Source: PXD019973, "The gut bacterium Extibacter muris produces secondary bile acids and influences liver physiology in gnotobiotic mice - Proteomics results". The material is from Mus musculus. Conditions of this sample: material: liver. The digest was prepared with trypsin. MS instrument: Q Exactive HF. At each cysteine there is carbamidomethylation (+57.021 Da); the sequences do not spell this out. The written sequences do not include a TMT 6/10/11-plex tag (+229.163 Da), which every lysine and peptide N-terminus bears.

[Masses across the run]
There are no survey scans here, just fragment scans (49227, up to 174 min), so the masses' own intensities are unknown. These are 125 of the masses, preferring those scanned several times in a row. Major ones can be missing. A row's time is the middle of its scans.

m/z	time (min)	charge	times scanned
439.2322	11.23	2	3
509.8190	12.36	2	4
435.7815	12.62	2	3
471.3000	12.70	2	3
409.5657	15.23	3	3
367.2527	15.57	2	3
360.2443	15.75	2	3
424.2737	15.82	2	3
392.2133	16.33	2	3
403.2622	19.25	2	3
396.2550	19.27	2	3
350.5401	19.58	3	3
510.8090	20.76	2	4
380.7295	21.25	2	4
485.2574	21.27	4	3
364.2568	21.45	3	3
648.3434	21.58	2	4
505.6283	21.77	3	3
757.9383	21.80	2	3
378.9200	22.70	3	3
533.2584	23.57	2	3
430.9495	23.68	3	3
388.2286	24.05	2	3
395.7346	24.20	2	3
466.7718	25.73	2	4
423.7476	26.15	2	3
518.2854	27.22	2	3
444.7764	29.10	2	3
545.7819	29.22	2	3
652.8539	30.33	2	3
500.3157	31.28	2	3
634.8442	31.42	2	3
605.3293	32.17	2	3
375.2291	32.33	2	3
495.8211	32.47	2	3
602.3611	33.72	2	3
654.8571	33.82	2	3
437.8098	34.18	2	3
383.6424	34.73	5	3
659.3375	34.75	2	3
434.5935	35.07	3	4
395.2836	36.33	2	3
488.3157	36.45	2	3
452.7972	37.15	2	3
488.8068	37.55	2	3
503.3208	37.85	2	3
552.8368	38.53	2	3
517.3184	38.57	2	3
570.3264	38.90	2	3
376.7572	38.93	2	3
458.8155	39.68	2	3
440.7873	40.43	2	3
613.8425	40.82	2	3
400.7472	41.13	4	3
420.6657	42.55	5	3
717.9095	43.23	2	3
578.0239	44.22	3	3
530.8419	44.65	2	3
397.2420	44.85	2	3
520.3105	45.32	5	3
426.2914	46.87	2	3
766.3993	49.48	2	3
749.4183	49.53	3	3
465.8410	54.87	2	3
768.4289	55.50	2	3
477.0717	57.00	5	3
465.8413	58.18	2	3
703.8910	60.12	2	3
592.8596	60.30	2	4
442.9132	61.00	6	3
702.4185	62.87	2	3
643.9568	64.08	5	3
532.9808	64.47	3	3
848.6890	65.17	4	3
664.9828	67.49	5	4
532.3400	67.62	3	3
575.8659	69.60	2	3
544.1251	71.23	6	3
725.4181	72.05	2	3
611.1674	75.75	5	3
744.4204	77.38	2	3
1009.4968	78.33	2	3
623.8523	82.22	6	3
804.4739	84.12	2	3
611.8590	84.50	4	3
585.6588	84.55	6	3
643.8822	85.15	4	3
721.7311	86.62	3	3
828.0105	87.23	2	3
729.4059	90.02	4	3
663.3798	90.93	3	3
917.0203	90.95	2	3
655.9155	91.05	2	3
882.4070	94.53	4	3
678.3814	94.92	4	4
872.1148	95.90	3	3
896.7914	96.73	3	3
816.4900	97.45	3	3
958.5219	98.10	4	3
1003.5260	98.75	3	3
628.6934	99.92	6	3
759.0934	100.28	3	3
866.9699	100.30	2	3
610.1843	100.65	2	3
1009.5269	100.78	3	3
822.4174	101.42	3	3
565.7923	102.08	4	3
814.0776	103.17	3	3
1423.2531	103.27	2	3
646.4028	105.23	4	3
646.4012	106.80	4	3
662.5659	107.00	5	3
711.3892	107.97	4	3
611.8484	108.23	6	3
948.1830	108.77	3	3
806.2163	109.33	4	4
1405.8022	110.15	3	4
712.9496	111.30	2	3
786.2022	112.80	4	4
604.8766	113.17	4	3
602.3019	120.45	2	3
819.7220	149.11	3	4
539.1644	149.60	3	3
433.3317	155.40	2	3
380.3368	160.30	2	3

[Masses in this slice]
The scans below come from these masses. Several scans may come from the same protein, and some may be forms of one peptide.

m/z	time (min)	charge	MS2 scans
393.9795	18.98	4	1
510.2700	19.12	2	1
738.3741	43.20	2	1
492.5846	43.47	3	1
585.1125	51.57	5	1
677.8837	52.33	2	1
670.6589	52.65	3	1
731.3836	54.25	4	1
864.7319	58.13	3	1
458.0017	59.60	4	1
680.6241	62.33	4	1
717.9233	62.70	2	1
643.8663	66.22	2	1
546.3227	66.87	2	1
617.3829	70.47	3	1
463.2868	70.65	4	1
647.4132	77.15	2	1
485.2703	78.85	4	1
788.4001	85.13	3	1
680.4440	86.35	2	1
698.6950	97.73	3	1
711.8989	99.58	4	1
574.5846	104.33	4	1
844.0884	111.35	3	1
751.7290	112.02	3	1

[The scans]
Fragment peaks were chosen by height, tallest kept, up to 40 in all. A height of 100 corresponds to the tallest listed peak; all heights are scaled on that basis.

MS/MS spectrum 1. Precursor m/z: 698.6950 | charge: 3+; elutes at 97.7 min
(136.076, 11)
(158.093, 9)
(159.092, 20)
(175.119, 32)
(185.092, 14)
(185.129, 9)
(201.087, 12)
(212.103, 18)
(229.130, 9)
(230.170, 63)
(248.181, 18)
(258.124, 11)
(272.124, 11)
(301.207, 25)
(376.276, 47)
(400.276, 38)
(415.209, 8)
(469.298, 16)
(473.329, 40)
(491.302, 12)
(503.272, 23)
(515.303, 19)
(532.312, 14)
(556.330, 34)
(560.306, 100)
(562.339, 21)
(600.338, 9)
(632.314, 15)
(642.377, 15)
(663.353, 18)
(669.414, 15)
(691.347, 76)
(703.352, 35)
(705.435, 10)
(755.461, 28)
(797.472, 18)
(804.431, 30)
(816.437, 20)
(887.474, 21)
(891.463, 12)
Assignments: y1-NH3 158.093 | immonium W 159.092 | y1 175.119 | int(AI) 185.129 | int(AE) 201.087 | y2-NH3 229.130 | cleaved tag 230.170 | int(AW) 258.124 | int(AEA) 272.124 | b1 301.207 | b2 400.276 | y3-NH3 415.209 | y4 503.272 | a3 532.312 | b3 560.306 | y5 632.314 | a4 663.353 | b4 691.347 | y6 703.352 | b5 804.431 | y7 816.437 | y8 887.474 | b6 891.463
Match: AVCMLSNTTAIAEAWAR
Confidence in the match: 99%

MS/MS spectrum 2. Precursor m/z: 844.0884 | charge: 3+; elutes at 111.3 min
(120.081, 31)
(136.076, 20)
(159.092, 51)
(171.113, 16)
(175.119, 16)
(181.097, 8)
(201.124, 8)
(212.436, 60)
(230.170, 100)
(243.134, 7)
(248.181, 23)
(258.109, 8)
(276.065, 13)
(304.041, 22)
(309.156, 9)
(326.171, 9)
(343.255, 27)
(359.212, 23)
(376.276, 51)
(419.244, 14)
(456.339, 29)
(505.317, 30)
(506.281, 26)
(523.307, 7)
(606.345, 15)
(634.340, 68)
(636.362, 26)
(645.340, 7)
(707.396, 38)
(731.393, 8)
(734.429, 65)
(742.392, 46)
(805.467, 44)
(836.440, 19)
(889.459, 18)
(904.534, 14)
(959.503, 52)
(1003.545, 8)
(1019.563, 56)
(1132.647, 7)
Assignments: immonium Y 136.076 | immonium W 159.092 | int(AV) 171.113 | cleaved tag 230.170 | int(CD) 276.065 | b1 343.255 | y1 376.276 | b2 456.339 | y2 505.317 | y3 636.362 | y4 707.396 | b4 734.429 | b5 805.467 | y5 836.440 | b6 904.534 | b7 1019.563 | b8 1132.647
Match: LIYDAVDICDTWEAMEK
Confidence in the match: 99%

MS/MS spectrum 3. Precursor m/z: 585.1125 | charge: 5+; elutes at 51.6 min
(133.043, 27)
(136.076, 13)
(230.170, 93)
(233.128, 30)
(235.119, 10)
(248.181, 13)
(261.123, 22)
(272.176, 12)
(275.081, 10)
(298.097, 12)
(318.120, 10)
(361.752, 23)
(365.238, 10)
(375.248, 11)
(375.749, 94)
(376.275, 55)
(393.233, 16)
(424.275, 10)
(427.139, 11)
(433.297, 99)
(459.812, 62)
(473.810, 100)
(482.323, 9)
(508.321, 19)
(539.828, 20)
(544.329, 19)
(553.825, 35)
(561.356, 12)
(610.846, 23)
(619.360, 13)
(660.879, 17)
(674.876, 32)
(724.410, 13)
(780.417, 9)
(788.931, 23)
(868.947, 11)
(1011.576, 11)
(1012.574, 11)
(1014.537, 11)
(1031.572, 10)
Assignments: immonium C(cam) 133.043 | immonium Y 136.076 | cleaved tag 230.170 | int(PY-CO) 233.128 | int(HP) 235.119 | int(PY) 261.123 | int(CN) 275.081 | int(CH) 298.097 | a1 365.238 | b2++ 375.749 | y1 376.275 | b1 393.233 | b3++ 424.275 | int(ECH) 427.139 | y2 433.297 | b4++ 473.810 | y3-NH3 544.329 | b5++ 553.825 | y3 561.356 | b6++ 610.846 | b7++ 674.876 | b8++ 724.410 | b9-NH3++ 780.417 | b9++ 788.931 | b10++ 868.947 | y7-NH3 1031.572
Match: YKPVCNQVECHPYLNQGK
Confidence in the match: 99%

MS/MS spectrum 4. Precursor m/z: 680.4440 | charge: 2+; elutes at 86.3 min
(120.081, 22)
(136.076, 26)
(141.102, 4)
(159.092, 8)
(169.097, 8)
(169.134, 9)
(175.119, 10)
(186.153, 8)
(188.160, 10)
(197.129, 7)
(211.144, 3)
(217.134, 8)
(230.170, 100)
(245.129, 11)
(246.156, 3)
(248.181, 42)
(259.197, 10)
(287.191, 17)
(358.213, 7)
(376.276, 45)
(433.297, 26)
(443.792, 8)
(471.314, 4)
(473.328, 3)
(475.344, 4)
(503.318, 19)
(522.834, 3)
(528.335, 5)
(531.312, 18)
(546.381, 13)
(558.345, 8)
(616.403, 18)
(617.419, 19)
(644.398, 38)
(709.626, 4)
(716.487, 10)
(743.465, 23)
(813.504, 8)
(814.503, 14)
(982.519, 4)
Assignments: immonium F 120.081 | int(PF-CO) 217.134 | cleaved tag 230.170 | int(PF) 245.129 | a1 259.197 | b1 287.191 | int(PFL) 358.213 | y1 376.276 | y2 433.297 | a3 503.318 | b3 531.312 | y3 546.381 | a4 616.403 | y4 617.419 | b4 644.398 | y5 716.487 | b5 743.465 | b6 814.503
Match: GPFLVALGK
Confidence in the match: 99%

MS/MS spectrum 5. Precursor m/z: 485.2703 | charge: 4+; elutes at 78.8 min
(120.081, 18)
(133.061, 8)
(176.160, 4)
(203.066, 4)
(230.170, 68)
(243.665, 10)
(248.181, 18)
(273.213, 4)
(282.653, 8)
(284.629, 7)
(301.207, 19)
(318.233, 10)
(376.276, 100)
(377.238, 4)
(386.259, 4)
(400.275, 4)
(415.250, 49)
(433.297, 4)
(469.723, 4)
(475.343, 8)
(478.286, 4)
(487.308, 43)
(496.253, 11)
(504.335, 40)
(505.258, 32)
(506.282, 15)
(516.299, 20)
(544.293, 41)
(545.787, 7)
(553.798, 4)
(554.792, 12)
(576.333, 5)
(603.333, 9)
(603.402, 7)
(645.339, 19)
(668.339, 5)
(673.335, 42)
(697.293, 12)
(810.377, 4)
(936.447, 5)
Assignments: immonium F 120.081 | cleaved tag 230.170 | a1 273.213 | b1 301.207 | y1 376.276 | b2 400.275 | y2 433.297 | b3 487.308 | y7-H2O++ 545.787 | y7++ 554.792
Match: AVSASALRFCDPGK at M+1
Confidence in the match: 35%

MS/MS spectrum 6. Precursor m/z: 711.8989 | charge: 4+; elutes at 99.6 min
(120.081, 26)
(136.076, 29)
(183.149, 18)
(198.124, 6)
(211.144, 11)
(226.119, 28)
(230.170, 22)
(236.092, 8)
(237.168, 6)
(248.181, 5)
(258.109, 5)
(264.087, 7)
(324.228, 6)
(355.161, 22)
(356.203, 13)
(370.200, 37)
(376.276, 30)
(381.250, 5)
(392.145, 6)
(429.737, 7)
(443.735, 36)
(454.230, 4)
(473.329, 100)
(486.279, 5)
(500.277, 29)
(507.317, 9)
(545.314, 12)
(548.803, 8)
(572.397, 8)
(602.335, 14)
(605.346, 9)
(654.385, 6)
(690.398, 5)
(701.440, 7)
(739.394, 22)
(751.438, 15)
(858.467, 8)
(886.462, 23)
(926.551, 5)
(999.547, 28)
Assignments: immonium F 120.081 | immonium Y 136.076 | int(IP-CO) 183.149 | int(PQ-CO) 198.124 | int(IP) 211.144 | int(PQ) 226.119 | cleaved tag 230.170 | y2++ 237.168 | int(QE) 258.109 | int(IPI) 324.228 | int(PQE) 355.161 | b5++ 370.200 | y1 376.276 | int(PILG) 381.250 | b6++ 443.735 | int(PQEV) 454.230 | y2 473.329 | b7++ 500.277 | b3 545.314 | b8++ 548.803 | y3 572.397 | b4 602.335 | b9++ 605.346 | b11++ 690.398 | y4 701.440 | b5 739.394 | a6 858.467 | b6 886.462 | y6 926.551 | b7 999.547
Match: LSDGHFIPILGFGTYAPQEVPK
Confidence in the match: 99%

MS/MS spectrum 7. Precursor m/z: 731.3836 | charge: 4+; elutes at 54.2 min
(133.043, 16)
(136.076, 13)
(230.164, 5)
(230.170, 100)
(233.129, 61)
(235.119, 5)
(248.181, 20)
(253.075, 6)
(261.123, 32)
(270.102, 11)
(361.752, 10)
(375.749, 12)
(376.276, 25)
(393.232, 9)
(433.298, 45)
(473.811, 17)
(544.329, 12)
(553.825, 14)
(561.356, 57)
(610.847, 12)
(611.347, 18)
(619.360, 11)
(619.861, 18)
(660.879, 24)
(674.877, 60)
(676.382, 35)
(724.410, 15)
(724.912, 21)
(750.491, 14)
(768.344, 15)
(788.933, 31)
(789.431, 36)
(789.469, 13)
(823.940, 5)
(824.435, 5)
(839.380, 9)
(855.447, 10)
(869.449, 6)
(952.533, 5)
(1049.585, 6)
Relative to scan 3, the neutral mass is about 0.98 Da heavier. The peaks in common include scan 3's b5++, b6++, b7++, b8++, b9++, y1, y2 and y3.
Assignments: immonium C(cam) 133.043 | immonium Y 136.076 | cleaved tag 230.170 | int(PY-CO) 233.129 | int(HP) 235.119 | int(PY) 261.123 | b2++ 375.749 | y1 376.276 | b1 393.232 | y2 433.298 | b4++ 473.811 | y3-NH3 544.329 | b5++ 553.825 | y3 561.356 | b6++ 610.847 | b6++ M+1 611.347 | b7++ 674.877 | y4 676.382 | b8++ 724.410 | b8++ M+1 724.912 | b2 750.491 | b9++ 788.933 | b9++ M+1 789.431 | y5 789.469 | y6 952.533 | y7 1049.585
Match: YKPVCNQVECHPYLN(deam)QGK
Confidence in the match: 99%

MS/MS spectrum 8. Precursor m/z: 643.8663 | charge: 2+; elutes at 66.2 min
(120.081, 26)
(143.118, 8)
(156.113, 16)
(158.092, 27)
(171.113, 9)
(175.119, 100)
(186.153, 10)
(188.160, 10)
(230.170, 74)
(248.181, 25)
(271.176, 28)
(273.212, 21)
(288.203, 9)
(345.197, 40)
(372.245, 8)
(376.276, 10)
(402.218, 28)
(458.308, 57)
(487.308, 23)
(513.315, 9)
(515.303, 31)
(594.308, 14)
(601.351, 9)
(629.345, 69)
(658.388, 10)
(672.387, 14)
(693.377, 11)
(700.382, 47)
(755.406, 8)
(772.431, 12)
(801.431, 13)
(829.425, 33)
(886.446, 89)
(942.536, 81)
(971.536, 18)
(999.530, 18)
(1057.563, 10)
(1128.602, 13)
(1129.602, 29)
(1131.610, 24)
Assignments: int(GL-CO) 143.118 | y1-NH3 158.092 | int(GL) 171.113 | y1 175.119 | cleaved tag 230.170 | y2-NH3 271.176 | y2 288.203 | b1 345.197 | b2 402.218 | y4 458.308 | a3 487.308 | b3 515.303 | a4 601.351 | b4 629.345 | y6 658.388 | a5 672.387 | b5 700.382 | y7-NH3 755.406 | y7 772.431 | a6 801.431 | b6 829.425 | b7 886.446 | y9 942.536 | a8 971.536 | b8 999.530
Match: DGLNAEGLLR
Confidence in the match: 99%

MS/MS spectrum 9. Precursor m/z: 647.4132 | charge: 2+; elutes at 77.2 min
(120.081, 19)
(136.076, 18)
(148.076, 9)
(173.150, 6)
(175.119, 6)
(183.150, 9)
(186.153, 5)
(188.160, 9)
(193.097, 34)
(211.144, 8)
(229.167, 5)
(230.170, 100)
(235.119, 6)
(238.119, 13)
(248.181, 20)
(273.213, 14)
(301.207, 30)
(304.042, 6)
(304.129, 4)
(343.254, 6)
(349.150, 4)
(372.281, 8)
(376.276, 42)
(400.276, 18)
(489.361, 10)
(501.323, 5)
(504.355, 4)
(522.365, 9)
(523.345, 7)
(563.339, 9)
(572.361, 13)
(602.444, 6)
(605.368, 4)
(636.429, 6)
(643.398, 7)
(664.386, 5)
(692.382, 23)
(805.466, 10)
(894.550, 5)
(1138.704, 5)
Assignments: immonium Y 136.076 | cleaved tag 230.170 | a1 273.213 | b1 301.207 | a2 372.281 | y1 376.276 | b2 400.276 | y2 489.361 | b3 563.339 | y3 602.444 | a4 664.386 | b4 692.382 | b5 805.466 | y5 894.550
Match: AVYELLK
Confidence in the match: 99%

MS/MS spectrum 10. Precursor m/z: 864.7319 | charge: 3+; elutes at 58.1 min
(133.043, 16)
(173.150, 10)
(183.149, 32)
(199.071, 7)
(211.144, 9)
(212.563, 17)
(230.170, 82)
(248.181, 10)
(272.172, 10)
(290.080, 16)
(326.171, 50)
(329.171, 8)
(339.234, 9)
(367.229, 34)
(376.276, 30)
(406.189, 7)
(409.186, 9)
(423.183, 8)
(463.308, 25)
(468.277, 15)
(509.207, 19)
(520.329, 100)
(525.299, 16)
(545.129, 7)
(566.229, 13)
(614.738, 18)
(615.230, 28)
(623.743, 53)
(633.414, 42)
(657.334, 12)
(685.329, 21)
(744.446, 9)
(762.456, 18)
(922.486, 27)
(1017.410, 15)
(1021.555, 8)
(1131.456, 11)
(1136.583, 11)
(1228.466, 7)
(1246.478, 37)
Assignments: immonium C(cam) 133.043 | int(PI-CO) 183.149 | int(PI) 211.144 | cleaved tag 230.170 | int(CE) 290.080 | int(DPI) 326.171 | a1 339.234 | b1 367.229 | y1 376.276 | b5++ 423.183 | y2 463.308 | b2 468.277 | b7++ 509.207 | y3 520.329 | b3 525.299 | b8++ 566.229 | b9-H2O++ 614.738 | b9-NH3++ 615.230 | b9++ 623.743 | y4 633.414 | a4 657.334 | b4 685.329 | y5-H2O 744.446 | y5 762.456 | y6 922.486 | b7 1017.410 | y7 1021.555 | b8 1131.456 | y8 1136.583 | b9-H2O 1228.466 | b9 1246.478
Match: HTGCCGDNDPIDVCEIGSK
Confidence in the match: 99%

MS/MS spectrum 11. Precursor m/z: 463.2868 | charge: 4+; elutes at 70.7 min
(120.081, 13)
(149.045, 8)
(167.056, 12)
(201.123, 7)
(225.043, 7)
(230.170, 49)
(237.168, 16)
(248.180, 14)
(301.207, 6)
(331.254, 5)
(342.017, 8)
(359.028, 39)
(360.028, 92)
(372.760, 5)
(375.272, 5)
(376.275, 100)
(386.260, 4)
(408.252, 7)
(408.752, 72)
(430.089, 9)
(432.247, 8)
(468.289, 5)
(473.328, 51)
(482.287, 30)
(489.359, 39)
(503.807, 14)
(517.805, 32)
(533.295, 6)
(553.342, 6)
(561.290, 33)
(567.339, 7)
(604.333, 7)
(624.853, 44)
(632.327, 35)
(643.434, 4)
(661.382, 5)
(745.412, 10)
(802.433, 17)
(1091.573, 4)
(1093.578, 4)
Assignments: immonium F 120.081 | cleaved tag 230.170 | y1 376.275 | b3++ 408.752 | b4++ 482.287 | y2 489.359 | b5++ 517.805 | b6++ 567.339 | b7++ 624.853
Match: NKDFAVDIIK
Confidence in the match: 90%

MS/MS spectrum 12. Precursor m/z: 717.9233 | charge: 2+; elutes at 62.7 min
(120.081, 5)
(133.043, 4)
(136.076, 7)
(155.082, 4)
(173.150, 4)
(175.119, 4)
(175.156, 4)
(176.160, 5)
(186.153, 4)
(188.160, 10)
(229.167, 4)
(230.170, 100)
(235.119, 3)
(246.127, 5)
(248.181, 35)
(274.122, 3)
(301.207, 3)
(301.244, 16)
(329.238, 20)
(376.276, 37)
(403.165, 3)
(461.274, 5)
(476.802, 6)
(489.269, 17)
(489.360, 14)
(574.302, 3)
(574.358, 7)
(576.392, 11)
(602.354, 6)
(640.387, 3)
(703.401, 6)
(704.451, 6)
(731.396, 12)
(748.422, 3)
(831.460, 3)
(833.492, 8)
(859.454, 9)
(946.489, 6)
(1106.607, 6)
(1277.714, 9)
Assignments: immonium C(cam) 133.043 | cleaved tag 230.170 | int(CL-CO) 246.127 | int(CL) 274.122 | a1 301.244 | b1 329.238 | y1 376.276 | int(CLE) 403.165 | a2 461.274 | b2 489.269 | y2 489.360 | a3 574.358 | y3 576.392 | b3 602.354 | a4 703.401 | y4 704.451 | b4 731.396 | a5 831.460 | y5 833.492 | b5 859.454 | b6 946.489 | y7 1106.607
Match: VCLEQSLK
Confidence in the match: 99%

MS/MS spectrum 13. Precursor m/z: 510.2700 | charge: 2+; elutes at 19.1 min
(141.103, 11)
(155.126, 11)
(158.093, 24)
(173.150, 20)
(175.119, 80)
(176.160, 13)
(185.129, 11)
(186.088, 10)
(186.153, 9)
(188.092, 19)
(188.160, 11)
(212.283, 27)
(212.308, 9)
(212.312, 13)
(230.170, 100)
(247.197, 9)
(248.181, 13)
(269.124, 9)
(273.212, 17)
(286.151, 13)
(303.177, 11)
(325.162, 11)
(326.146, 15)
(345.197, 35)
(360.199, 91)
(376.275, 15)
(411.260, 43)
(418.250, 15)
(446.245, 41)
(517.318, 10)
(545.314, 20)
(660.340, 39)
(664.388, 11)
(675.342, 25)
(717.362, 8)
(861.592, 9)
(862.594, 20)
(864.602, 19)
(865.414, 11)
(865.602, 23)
Assignments: y1-NH3 158.093 | y1 175.119 | int(GQ) 186.088 | cleaved tag 230.170 | y2-NH3 286.151 | y2 303.177 | b1 345.197 | y3 360.199 | a2 418.250 | b2 446.245 | a3 517.318 | b3 545.314 | b4 660.340 | y6 675.342 | b5 717.362
Match: DTVDGQR
Confidence in the match: 99%

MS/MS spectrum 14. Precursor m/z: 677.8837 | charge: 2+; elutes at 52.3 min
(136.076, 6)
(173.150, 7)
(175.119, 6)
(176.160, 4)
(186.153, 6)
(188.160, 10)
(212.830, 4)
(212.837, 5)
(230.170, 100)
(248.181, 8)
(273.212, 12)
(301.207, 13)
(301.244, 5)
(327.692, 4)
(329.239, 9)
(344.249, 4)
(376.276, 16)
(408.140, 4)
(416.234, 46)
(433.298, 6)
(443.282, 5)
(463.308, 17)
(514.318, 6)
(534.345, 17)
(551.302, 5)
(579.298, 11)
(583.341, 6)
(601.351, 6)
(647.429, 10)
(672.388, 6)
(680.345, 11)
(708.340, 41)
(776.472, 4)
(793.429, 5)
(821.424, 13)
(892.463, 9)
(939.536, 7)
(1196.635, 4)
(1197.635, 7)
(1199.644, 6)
Assignments: immonium Y 136.076 | cleaved tag 230.170 | a1 273.212 | b1 301.207 | y1 376.276 | int(DYE) 408.140 | b2 416.234 | y2 463.308 | y3 534.345 | a3 551.302 | b3 579.298 | y4 647.429 | a4 680.345 | b4 708.340 | y5 776.472 | a5 793.429 | b5 821.424 | b6 892.463 | y6 939.536
Match: ADYEIASK
Confidence in the match: 99%

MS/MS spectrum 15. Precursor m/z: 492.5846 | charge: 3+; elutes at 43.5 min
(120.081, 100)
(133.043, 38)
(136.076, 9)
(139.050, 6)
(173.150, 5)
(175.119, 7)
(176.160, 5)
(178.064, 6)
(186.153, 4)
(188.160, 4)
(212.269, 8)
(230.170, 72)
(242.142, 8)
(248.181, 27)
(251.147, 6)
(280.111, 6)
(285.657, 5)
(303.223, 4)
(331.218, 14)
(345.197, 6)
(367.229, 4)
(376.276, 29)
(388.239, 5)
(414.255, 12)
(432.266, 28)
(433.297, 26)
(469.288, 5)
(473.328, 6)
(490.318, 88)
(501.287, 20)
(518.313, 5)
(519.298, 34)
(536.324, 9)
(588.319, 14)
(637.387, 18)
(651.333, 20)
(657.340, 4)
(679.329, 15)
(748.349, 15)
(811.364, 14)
Assignments: immonium F 120.081 | immonium C(cam) 133.043 | cleaved tag 230.170 | a1 303.223 | b1 331.218 | y1 376.276 | b2-H2O 414.255 | b2 432.266 | y2 433.297 | y3 490.318 | b3-H2O 501.287 | b3 519.298 | y4 637.387 | a4 651.333 | b4 679.329
Match: TTSCCFGGK
Confidence in the match: 99%

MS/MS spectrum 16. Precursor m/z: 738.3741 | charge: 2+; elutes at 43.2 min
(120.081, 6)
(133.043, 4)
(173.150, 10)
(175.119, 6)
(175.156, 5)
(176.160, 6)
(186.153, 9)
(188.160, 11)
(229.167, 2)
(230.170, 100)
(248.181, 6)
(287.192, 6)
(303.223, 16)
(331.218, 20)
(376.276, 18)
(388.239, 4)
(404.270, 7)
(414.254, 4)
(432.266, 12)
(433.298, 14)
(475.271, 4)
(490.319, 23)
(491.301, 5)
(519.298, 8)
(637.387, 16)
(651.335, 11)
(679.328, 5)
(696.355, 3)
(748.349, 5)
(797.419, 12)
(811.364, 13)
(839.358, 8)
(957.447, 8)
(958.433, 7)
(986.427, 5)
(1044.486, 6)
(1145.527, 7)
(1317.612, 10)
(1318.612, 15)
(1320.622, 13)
The same neutral mass as scan 15, at another charge and at about the same time. Shared peaks include scan 15's b1, b2, b3, b4, y1, y2, y3 and y4.
Assignments: immonium F 120.081 | immonium C(cam) 133.043 | cleaved tag 230.170 | a1 303.223 | b1 331.218 | y1 376.276 | a2 404.270 | b2-H2O 414.254 | b2 432.266 | y2 433.298 | y3 490.319 | a3 491.301 | b3 519.298 | y4 637.387 | a4 651.335 | b4 679.328 | y5 797.419 | a5 811.364 | b5 839.358 | y6 957.447 | a6 958.433 | b6 986.427 | y7 1044.486 | y8 1145.527
Match: TTSCCFGGK
Confidence in the match: 99%

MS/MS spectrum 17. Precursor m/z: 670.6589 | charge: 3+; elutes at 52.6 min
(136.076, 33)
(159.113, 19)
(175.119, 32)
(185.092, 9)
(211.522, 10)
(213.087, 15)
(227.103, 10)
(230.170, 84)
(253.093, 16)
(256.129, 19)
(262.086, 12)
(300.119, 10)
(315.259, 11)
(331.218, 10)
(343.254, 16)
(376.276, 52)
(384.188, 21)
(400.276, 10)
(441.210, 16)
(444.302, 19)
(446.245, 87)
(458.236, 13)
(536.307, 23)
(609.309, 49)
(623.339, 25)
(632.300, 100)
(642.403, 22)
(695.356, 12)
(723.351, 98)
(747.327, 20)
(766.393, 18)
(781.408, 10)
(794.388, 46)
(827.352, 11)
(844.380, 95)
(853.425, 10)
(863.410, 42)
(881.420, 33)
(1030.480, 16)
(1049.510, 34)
Assignments: immonium Y 136.076 | y1 175.119 | int(PD-CO) 185.092 | int(PD) 213.087 | int(PE) 227.103 | cleaved tag 230.170 | int(PDS) 300.119 | b1 331.218 | y3-NH3 384.188 | y4-NH3 441.210 | b2 446.245 | y4 458.236 | b3 609.309 | y6 632.300 | a4 695.356 | b4 723.351 | y7 747.327 | a5 766.393 | b5 794.388 | y8-NH3 827.352 | y8 844.380 | a6 853.425 | b6-H2O 863.410 | b6 881.420 | y10 1030.480 | b8-H2O 1049.510
Match: TDYNASVSVPDSSGPER
Confidence in the match: 99%

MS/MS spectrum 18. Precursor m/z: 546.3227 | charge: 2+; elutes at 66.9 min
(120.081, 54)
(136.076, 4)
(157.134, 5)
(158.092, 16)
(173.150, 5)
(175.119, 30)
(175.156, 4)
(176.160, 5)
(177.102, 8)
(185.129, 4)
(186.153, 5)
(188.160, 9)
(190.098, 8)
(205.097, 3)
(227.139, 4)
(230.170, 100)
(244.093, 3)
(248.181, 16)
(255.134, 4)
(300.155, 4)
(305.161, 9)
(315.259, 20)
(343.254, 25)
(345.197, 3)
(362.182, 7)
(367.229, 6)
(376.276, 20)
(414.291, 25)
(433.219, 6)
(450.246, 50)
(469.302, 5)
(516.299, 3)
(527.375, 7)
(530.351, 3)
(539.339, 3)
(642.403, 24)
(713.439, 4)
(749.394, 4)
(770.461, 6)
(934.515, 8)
Assignments: immonium F 120.081 | int(AI-CO) 157.134 | y1-NH3 158.092 | y1 175.119 | int(GF-CO) 177.102 | int(AI) 185.129 | int(GF) 205.097 | cleaved tag 230.170 | int(DAG) 244.093 | int(AID) 300.155 | y2-NH3 305.161 | a1 315.259 | b1 343.254 | y3-NH3 362.182 | b2 414.291 | y4-NH3 433.219 | y4 450.246 | b3 527.375 | b4 642.403 | b5 713.439 | y7 749.394 | b6 770.461
Match: IAIDAGFR
Confidence in the match: 99%

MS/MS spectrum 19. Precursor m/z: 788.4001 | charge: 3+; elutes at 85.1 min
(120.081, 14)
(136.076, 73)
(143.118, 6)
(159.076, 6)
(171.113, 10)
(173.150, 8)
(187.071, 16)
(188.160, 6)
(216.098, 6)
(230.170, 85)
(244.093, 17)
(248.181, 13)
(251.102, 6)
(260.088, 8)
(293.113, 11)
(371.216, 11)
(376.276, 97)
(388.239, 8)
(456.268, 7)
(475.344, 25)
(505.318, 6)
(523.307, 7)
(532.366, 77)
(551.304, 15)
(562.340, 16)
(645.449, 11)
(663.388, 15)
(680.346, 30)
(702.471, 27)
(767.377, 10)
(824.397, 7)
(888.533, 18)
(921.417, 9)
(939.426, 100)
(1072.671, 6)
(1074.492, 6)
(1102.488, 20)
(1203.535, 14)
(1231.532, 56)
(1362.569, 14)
Assignments: immonium Y 136.076 | int(LG-CO) 143.118 | int(GE-CO) 159.076 | int(LG) 171.113 | int(GE) 187.071 | cleaved tag 230.170 | int(GEG) 244.093 | int(SGD) 260.088 | int(YE) 293.113 | y1 376.276 | b2 388.239 | y2 475.344 | a3 523.307 | y3 532.366 | b3 551.304 | y4 645.449 | b4 680.346 | y5 702.471 | b5 767.377 | b6 824.397 | y7 888.533 | b7-H2O 921.417 | b7 939.426 | a8 1074.492 | b8 1102.488 | a9 1203.535 | b9 1231.532 | b10 1362.569
Match: TGYESGDYEMLGEGLGVK
Confidence in the match: 99%

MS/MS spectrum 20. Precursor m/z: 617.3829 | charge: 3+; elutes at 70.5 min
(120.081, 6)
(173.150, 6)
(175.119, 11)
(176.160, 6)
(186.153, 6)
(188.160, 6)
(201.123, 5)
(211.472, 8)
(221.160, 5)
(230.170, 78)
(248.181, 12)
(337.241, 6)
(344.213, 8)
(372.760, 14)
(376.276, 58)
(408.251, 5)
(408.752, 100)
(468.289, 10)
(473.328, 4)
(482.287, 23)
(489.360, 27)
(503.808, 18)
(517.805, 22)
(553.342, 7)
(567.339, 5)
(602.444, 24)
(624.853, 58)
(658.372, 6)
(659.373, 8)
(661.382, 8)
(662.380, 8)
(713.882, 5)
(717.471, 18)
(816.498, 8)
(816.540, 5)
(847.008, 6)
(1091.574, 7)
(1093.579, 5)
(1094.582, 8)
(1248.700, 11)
The same neutral mass as scan 11, in a different charge state and at about the same time. The peaks in common include scan 11's b3++, b4++, b5++, b6++, b7++, y1 and y2.
Assignments: immonium F 120.081 | cleaved tag 230.170 | b1 344.213 | y1 376.276 | b3++ 408.752 | b4++ 482.287 | y2 489.360 | b5++ 517.805 | b6++ 567.339 | y3 602.444 | b7++ 624.853 | y4 717.471 | b3 816.498 | y5 816.540 | b7 1248.700
Match: NKDFAVDIIK
Confidence in the match: 99%

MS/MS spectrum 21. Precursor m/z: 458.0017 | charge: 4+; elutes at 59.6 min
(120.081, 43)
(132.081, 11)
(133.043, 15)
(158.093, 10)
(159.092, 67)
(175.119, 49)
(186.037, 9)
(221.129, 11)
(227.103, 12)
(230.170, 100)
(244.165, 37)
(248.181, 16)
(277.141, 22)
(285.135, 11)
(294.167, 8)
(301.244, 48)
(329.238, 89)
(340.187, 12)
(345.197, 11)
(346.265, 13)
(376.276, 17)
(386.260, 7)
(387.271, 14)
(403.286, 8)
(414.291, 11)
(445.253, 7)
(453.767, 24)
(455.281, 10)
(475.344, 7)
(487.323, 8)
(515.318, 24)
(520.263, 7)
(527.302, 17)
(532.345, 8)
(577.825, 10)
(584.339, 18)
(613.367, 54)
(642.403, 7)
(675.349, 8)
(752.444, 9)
Assignments: immonium F 120.081 | immonium C(cam) 133.043 | y1-NH3 158.093 | immonium W 159.092 | y1 175.119 | int(PE) 227.103 | cleaved tag 230.170 | int(FH) 285.135 | int(HR) 294.167 | a1 301.244 | b1 329.238 | int(PEL) 340.187 | y3 387.271 | y7-NH3++ 445.253 | y7++ 453.767 | a2 487.323 | b2 515.318 | int(HRPE) 520.263 | y8++ 527.302 | y9++ 577.825 | y5 613.367 | b3 675.349 | y6-NH3 752.444
Match: VWCTFHRPELVR
Confidence in the match: 99%

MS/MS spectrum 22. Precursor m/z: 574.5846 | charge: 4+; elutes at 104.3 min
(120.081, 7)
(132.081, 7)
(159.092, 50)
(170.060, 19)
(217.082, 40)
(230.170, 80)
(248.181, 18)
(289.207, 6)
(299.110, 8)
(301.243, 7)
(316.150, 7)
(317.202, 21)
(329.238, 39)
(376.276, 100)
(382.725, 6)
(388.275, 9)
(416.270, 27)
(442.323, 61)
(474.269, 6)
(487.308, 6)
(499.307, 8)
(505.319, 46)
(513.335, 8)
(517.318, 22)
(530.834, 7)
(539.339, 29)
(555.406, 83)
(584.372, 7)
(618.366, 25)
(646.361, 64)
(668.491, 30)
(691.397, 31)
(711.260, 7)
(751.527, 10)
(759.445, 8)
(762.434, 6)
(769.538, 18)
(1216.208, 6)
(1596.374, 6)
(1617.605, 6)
Assignments: immonium W 159.092 | cleaved tag 230.170 | a1 301.243 | b1 329.238 | y1 376.276 | b2 442.323 | y2-H2O 487.308 | y2 505.319 | b3 555.406 | b4 668.491 | y3 691.397 | b5-H2O 751.527 | y4 762.434 | b5 769.538
Match: VILITPPPLCEAAWEK
Confidence in the match: 99%

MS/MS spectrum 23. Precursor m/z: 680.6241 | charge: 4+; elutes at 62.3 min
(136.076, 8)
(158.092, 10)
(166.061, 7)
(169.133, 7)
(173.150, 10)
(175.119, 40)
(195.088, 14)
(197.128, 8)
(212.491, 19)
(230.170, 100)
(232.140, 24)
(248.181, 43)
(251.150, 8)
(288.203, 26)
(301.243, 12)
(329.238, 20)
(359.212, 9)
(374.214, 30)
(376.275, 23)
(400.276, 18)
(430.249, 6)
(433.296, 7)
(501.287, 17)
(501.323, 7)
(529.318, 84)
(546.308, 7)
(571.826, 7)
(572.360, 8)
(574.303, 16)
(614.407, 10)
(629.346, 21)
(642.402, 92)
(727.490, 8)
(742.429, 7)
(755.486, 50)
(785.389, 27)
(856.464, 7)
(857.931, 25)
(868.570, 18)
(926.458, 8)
Assignments: y1-NH3 158.092 | y1 175.119 | int(HG) 195.088 | cleaved tag 230.170 | int(LH) 251.150 | a1 301.243 | b1 329.238 | y3 374.214 | b2 400.276 | a3 501.323 | b3 529.318 | y8++ 571.826 | a4 614.407 | b4 642.402 | a5 727.490 | b5 755.486 | y7 785.389 | y13++ 857.931 | b6 868.570 | y14++ 926.458
Match: VAELILHGQEEEKPAQDQAR
Confidence in the match: 99%

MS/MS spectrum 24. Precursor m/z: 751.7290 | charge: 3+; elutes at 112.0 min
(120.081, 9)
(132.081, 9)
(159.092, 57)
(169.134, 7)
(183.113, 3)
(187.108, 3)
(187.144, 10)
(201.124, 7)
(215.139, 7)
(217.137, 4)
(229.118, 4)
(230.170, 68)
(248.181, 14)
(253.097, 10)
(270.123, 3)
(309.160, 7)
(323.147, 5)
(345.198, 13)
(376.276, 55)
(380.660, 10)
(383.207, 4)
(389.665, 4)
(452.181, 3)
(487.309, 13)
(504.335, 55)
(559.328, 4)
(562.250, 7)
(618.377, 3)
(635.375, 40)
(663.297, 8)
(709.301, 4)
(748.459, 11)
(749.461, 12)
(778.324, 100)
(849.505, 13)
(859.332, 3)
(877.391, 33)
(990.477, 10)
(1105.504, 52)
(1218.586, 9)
Assignments: immonium W 159.092 | int(TL-CO) 187.144 | int(LD-CO) 201.124 | int(TL) 215.139 | int(LD) 229.118 | cleaved tag 230.170 | b1 345.198 | y1 376.276 | y2-NH3 487.309 | y2 504.335 | b3 562.250 | y3 635.375 | b4 663.297 | y4 748.459 | b5 778.324 | y5 849.505 | b6 877.391 | b7 990.477 | b8 1105.504 | b9 1218.586
Match: DCGTDVLDLWTLMQK
Confidence in the match: 99%

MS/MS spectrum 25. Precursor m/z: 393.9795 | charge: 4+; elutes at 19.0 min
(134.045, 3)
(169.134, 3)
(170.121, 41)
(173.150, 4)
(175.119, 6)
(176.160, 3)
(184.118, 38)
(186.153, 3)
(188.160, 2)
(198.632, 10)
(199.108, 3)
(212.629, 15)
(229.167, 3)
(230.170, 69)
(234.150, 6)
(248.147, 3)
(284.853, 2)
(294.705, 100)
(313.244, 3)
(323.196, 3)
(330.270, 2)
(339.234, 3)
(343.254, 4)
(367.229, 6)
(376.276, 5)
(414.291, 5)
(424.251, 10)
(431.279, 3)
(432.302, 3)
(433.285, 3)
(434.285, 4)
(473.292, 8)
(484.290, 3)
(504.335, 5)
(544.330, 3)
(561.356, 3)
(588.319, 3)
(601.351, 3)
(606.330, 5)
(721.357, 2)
Assignments: y1 134.045 | b1++ 184.118 | b2++ 212.629 | cleaved tag 230.170 | b3++ 248.147 | b4+++ 284.853 | b5+++ 323.196 | a1 339.234 | b1 367.229 | b2 424.251 | b5++ 484.290 | int(AKD) 544.330 | y3-H2O 588.319 | int(GAKD) 601.351 | y3 606.330 | y4 721.357
Match: HGAKDKDD
Confidence in the match: 99%

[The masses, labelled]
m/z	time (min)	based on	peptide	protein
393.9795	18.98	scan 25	HGAKDKDD	Myl12b (or a close relative)
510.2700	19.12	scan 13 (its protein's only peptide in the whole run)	DTVDGQR	Gripap1 (rests on one peptide)
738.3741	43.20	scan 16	TTSCCFGGK	Rgn
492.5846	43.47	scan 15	TTSCCFGGK	Rgn
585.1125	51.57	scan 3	YKPVCNQVECHPYLNQGK	Akr1c6
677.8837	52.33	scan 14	ADYEIASK	Luc7l2 (or a close relative)
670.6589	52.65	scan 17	TDYNASVSVPDSSGPER	Hnrnpk
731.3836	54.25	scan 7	YKPVCNQVECHPYLN(deam)QGK	Akr1c6
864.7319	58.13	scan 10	HTGCCGDNDPIDVCEIGSK	Ppa1
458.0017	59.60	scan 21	VWCTFHRPELVR	Akr1c6
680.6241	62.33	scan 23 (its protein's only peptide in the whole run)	VAELILHGQEEEKPAQDQAR	Fam114a1 (rests on one peptide)
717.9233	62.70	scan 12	VCLEQSLK	Akr1c6
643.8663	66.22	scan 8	DGLNAEGLLR	Rgn
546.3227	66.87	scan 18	IAIDAGFR	Akr1c6
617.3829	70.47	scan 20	NKDFAVDIIK	Ppa1
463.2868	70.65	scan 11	NKDFAVDIIK	Ppa1
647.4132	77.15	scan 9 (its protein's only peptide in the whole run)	AVYELLK	Podxl (or a close relative) (rests on one peptide)
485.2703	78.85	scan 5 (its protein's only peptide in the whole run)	AVSASALRFCDPGK at M+1 (only a guess)	Sptbn2, if the peptide is right (rests on one peptide)
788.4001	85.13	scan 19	TGYESGDYEMLGEGLGVK	Dctn2
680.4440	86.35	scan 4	GPFLVALGK	Pdlim5
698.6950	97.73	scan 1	AVCMLSNTTAIAEAWAR	Tuba1b (or a close relative)
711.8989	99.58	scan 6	LSDGHFIPILGFGTYAPQEVPK	Akr1c6
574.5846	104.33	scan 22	VILITPPPLCEAAWEK	Iah1
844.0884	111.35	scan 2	LIYDAVDICDTWEAMEK	Akr1c6
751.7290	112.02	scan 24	DCGTDVLDLWTLMQK	Iah1

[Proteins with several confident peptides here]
- Scans 2, 3, 6, 7, 12, 18 and 21: 6 peptides of Estradiol 17 beta-dehydrogenase 5 (Akr1c6, P70694). These scans cover residues 10-31, 40-47, 85-104, 137-153 and 184-201 of its 323 residues.
- Scans 8, 15 and 16: 2 peptides of Regucalcin (Rgn, Q64374). These scans cover residues 245-253 and 265-274 of its 299 residues.
- Scans 10, 11 and 20: 2 peptides of Inorganic pyrophosphatase (Ppa1, Q9D819). These scans cover residues 110-128 and 212-221 of its 289 residues.
- Scans 22 and 24: 2 peptides of Isoamyl acetate-hydrolyzing esterase 1 homolog (Iah1, Q9DB29). These scans cover residues 128-143 and 172-186 of its 249 residues.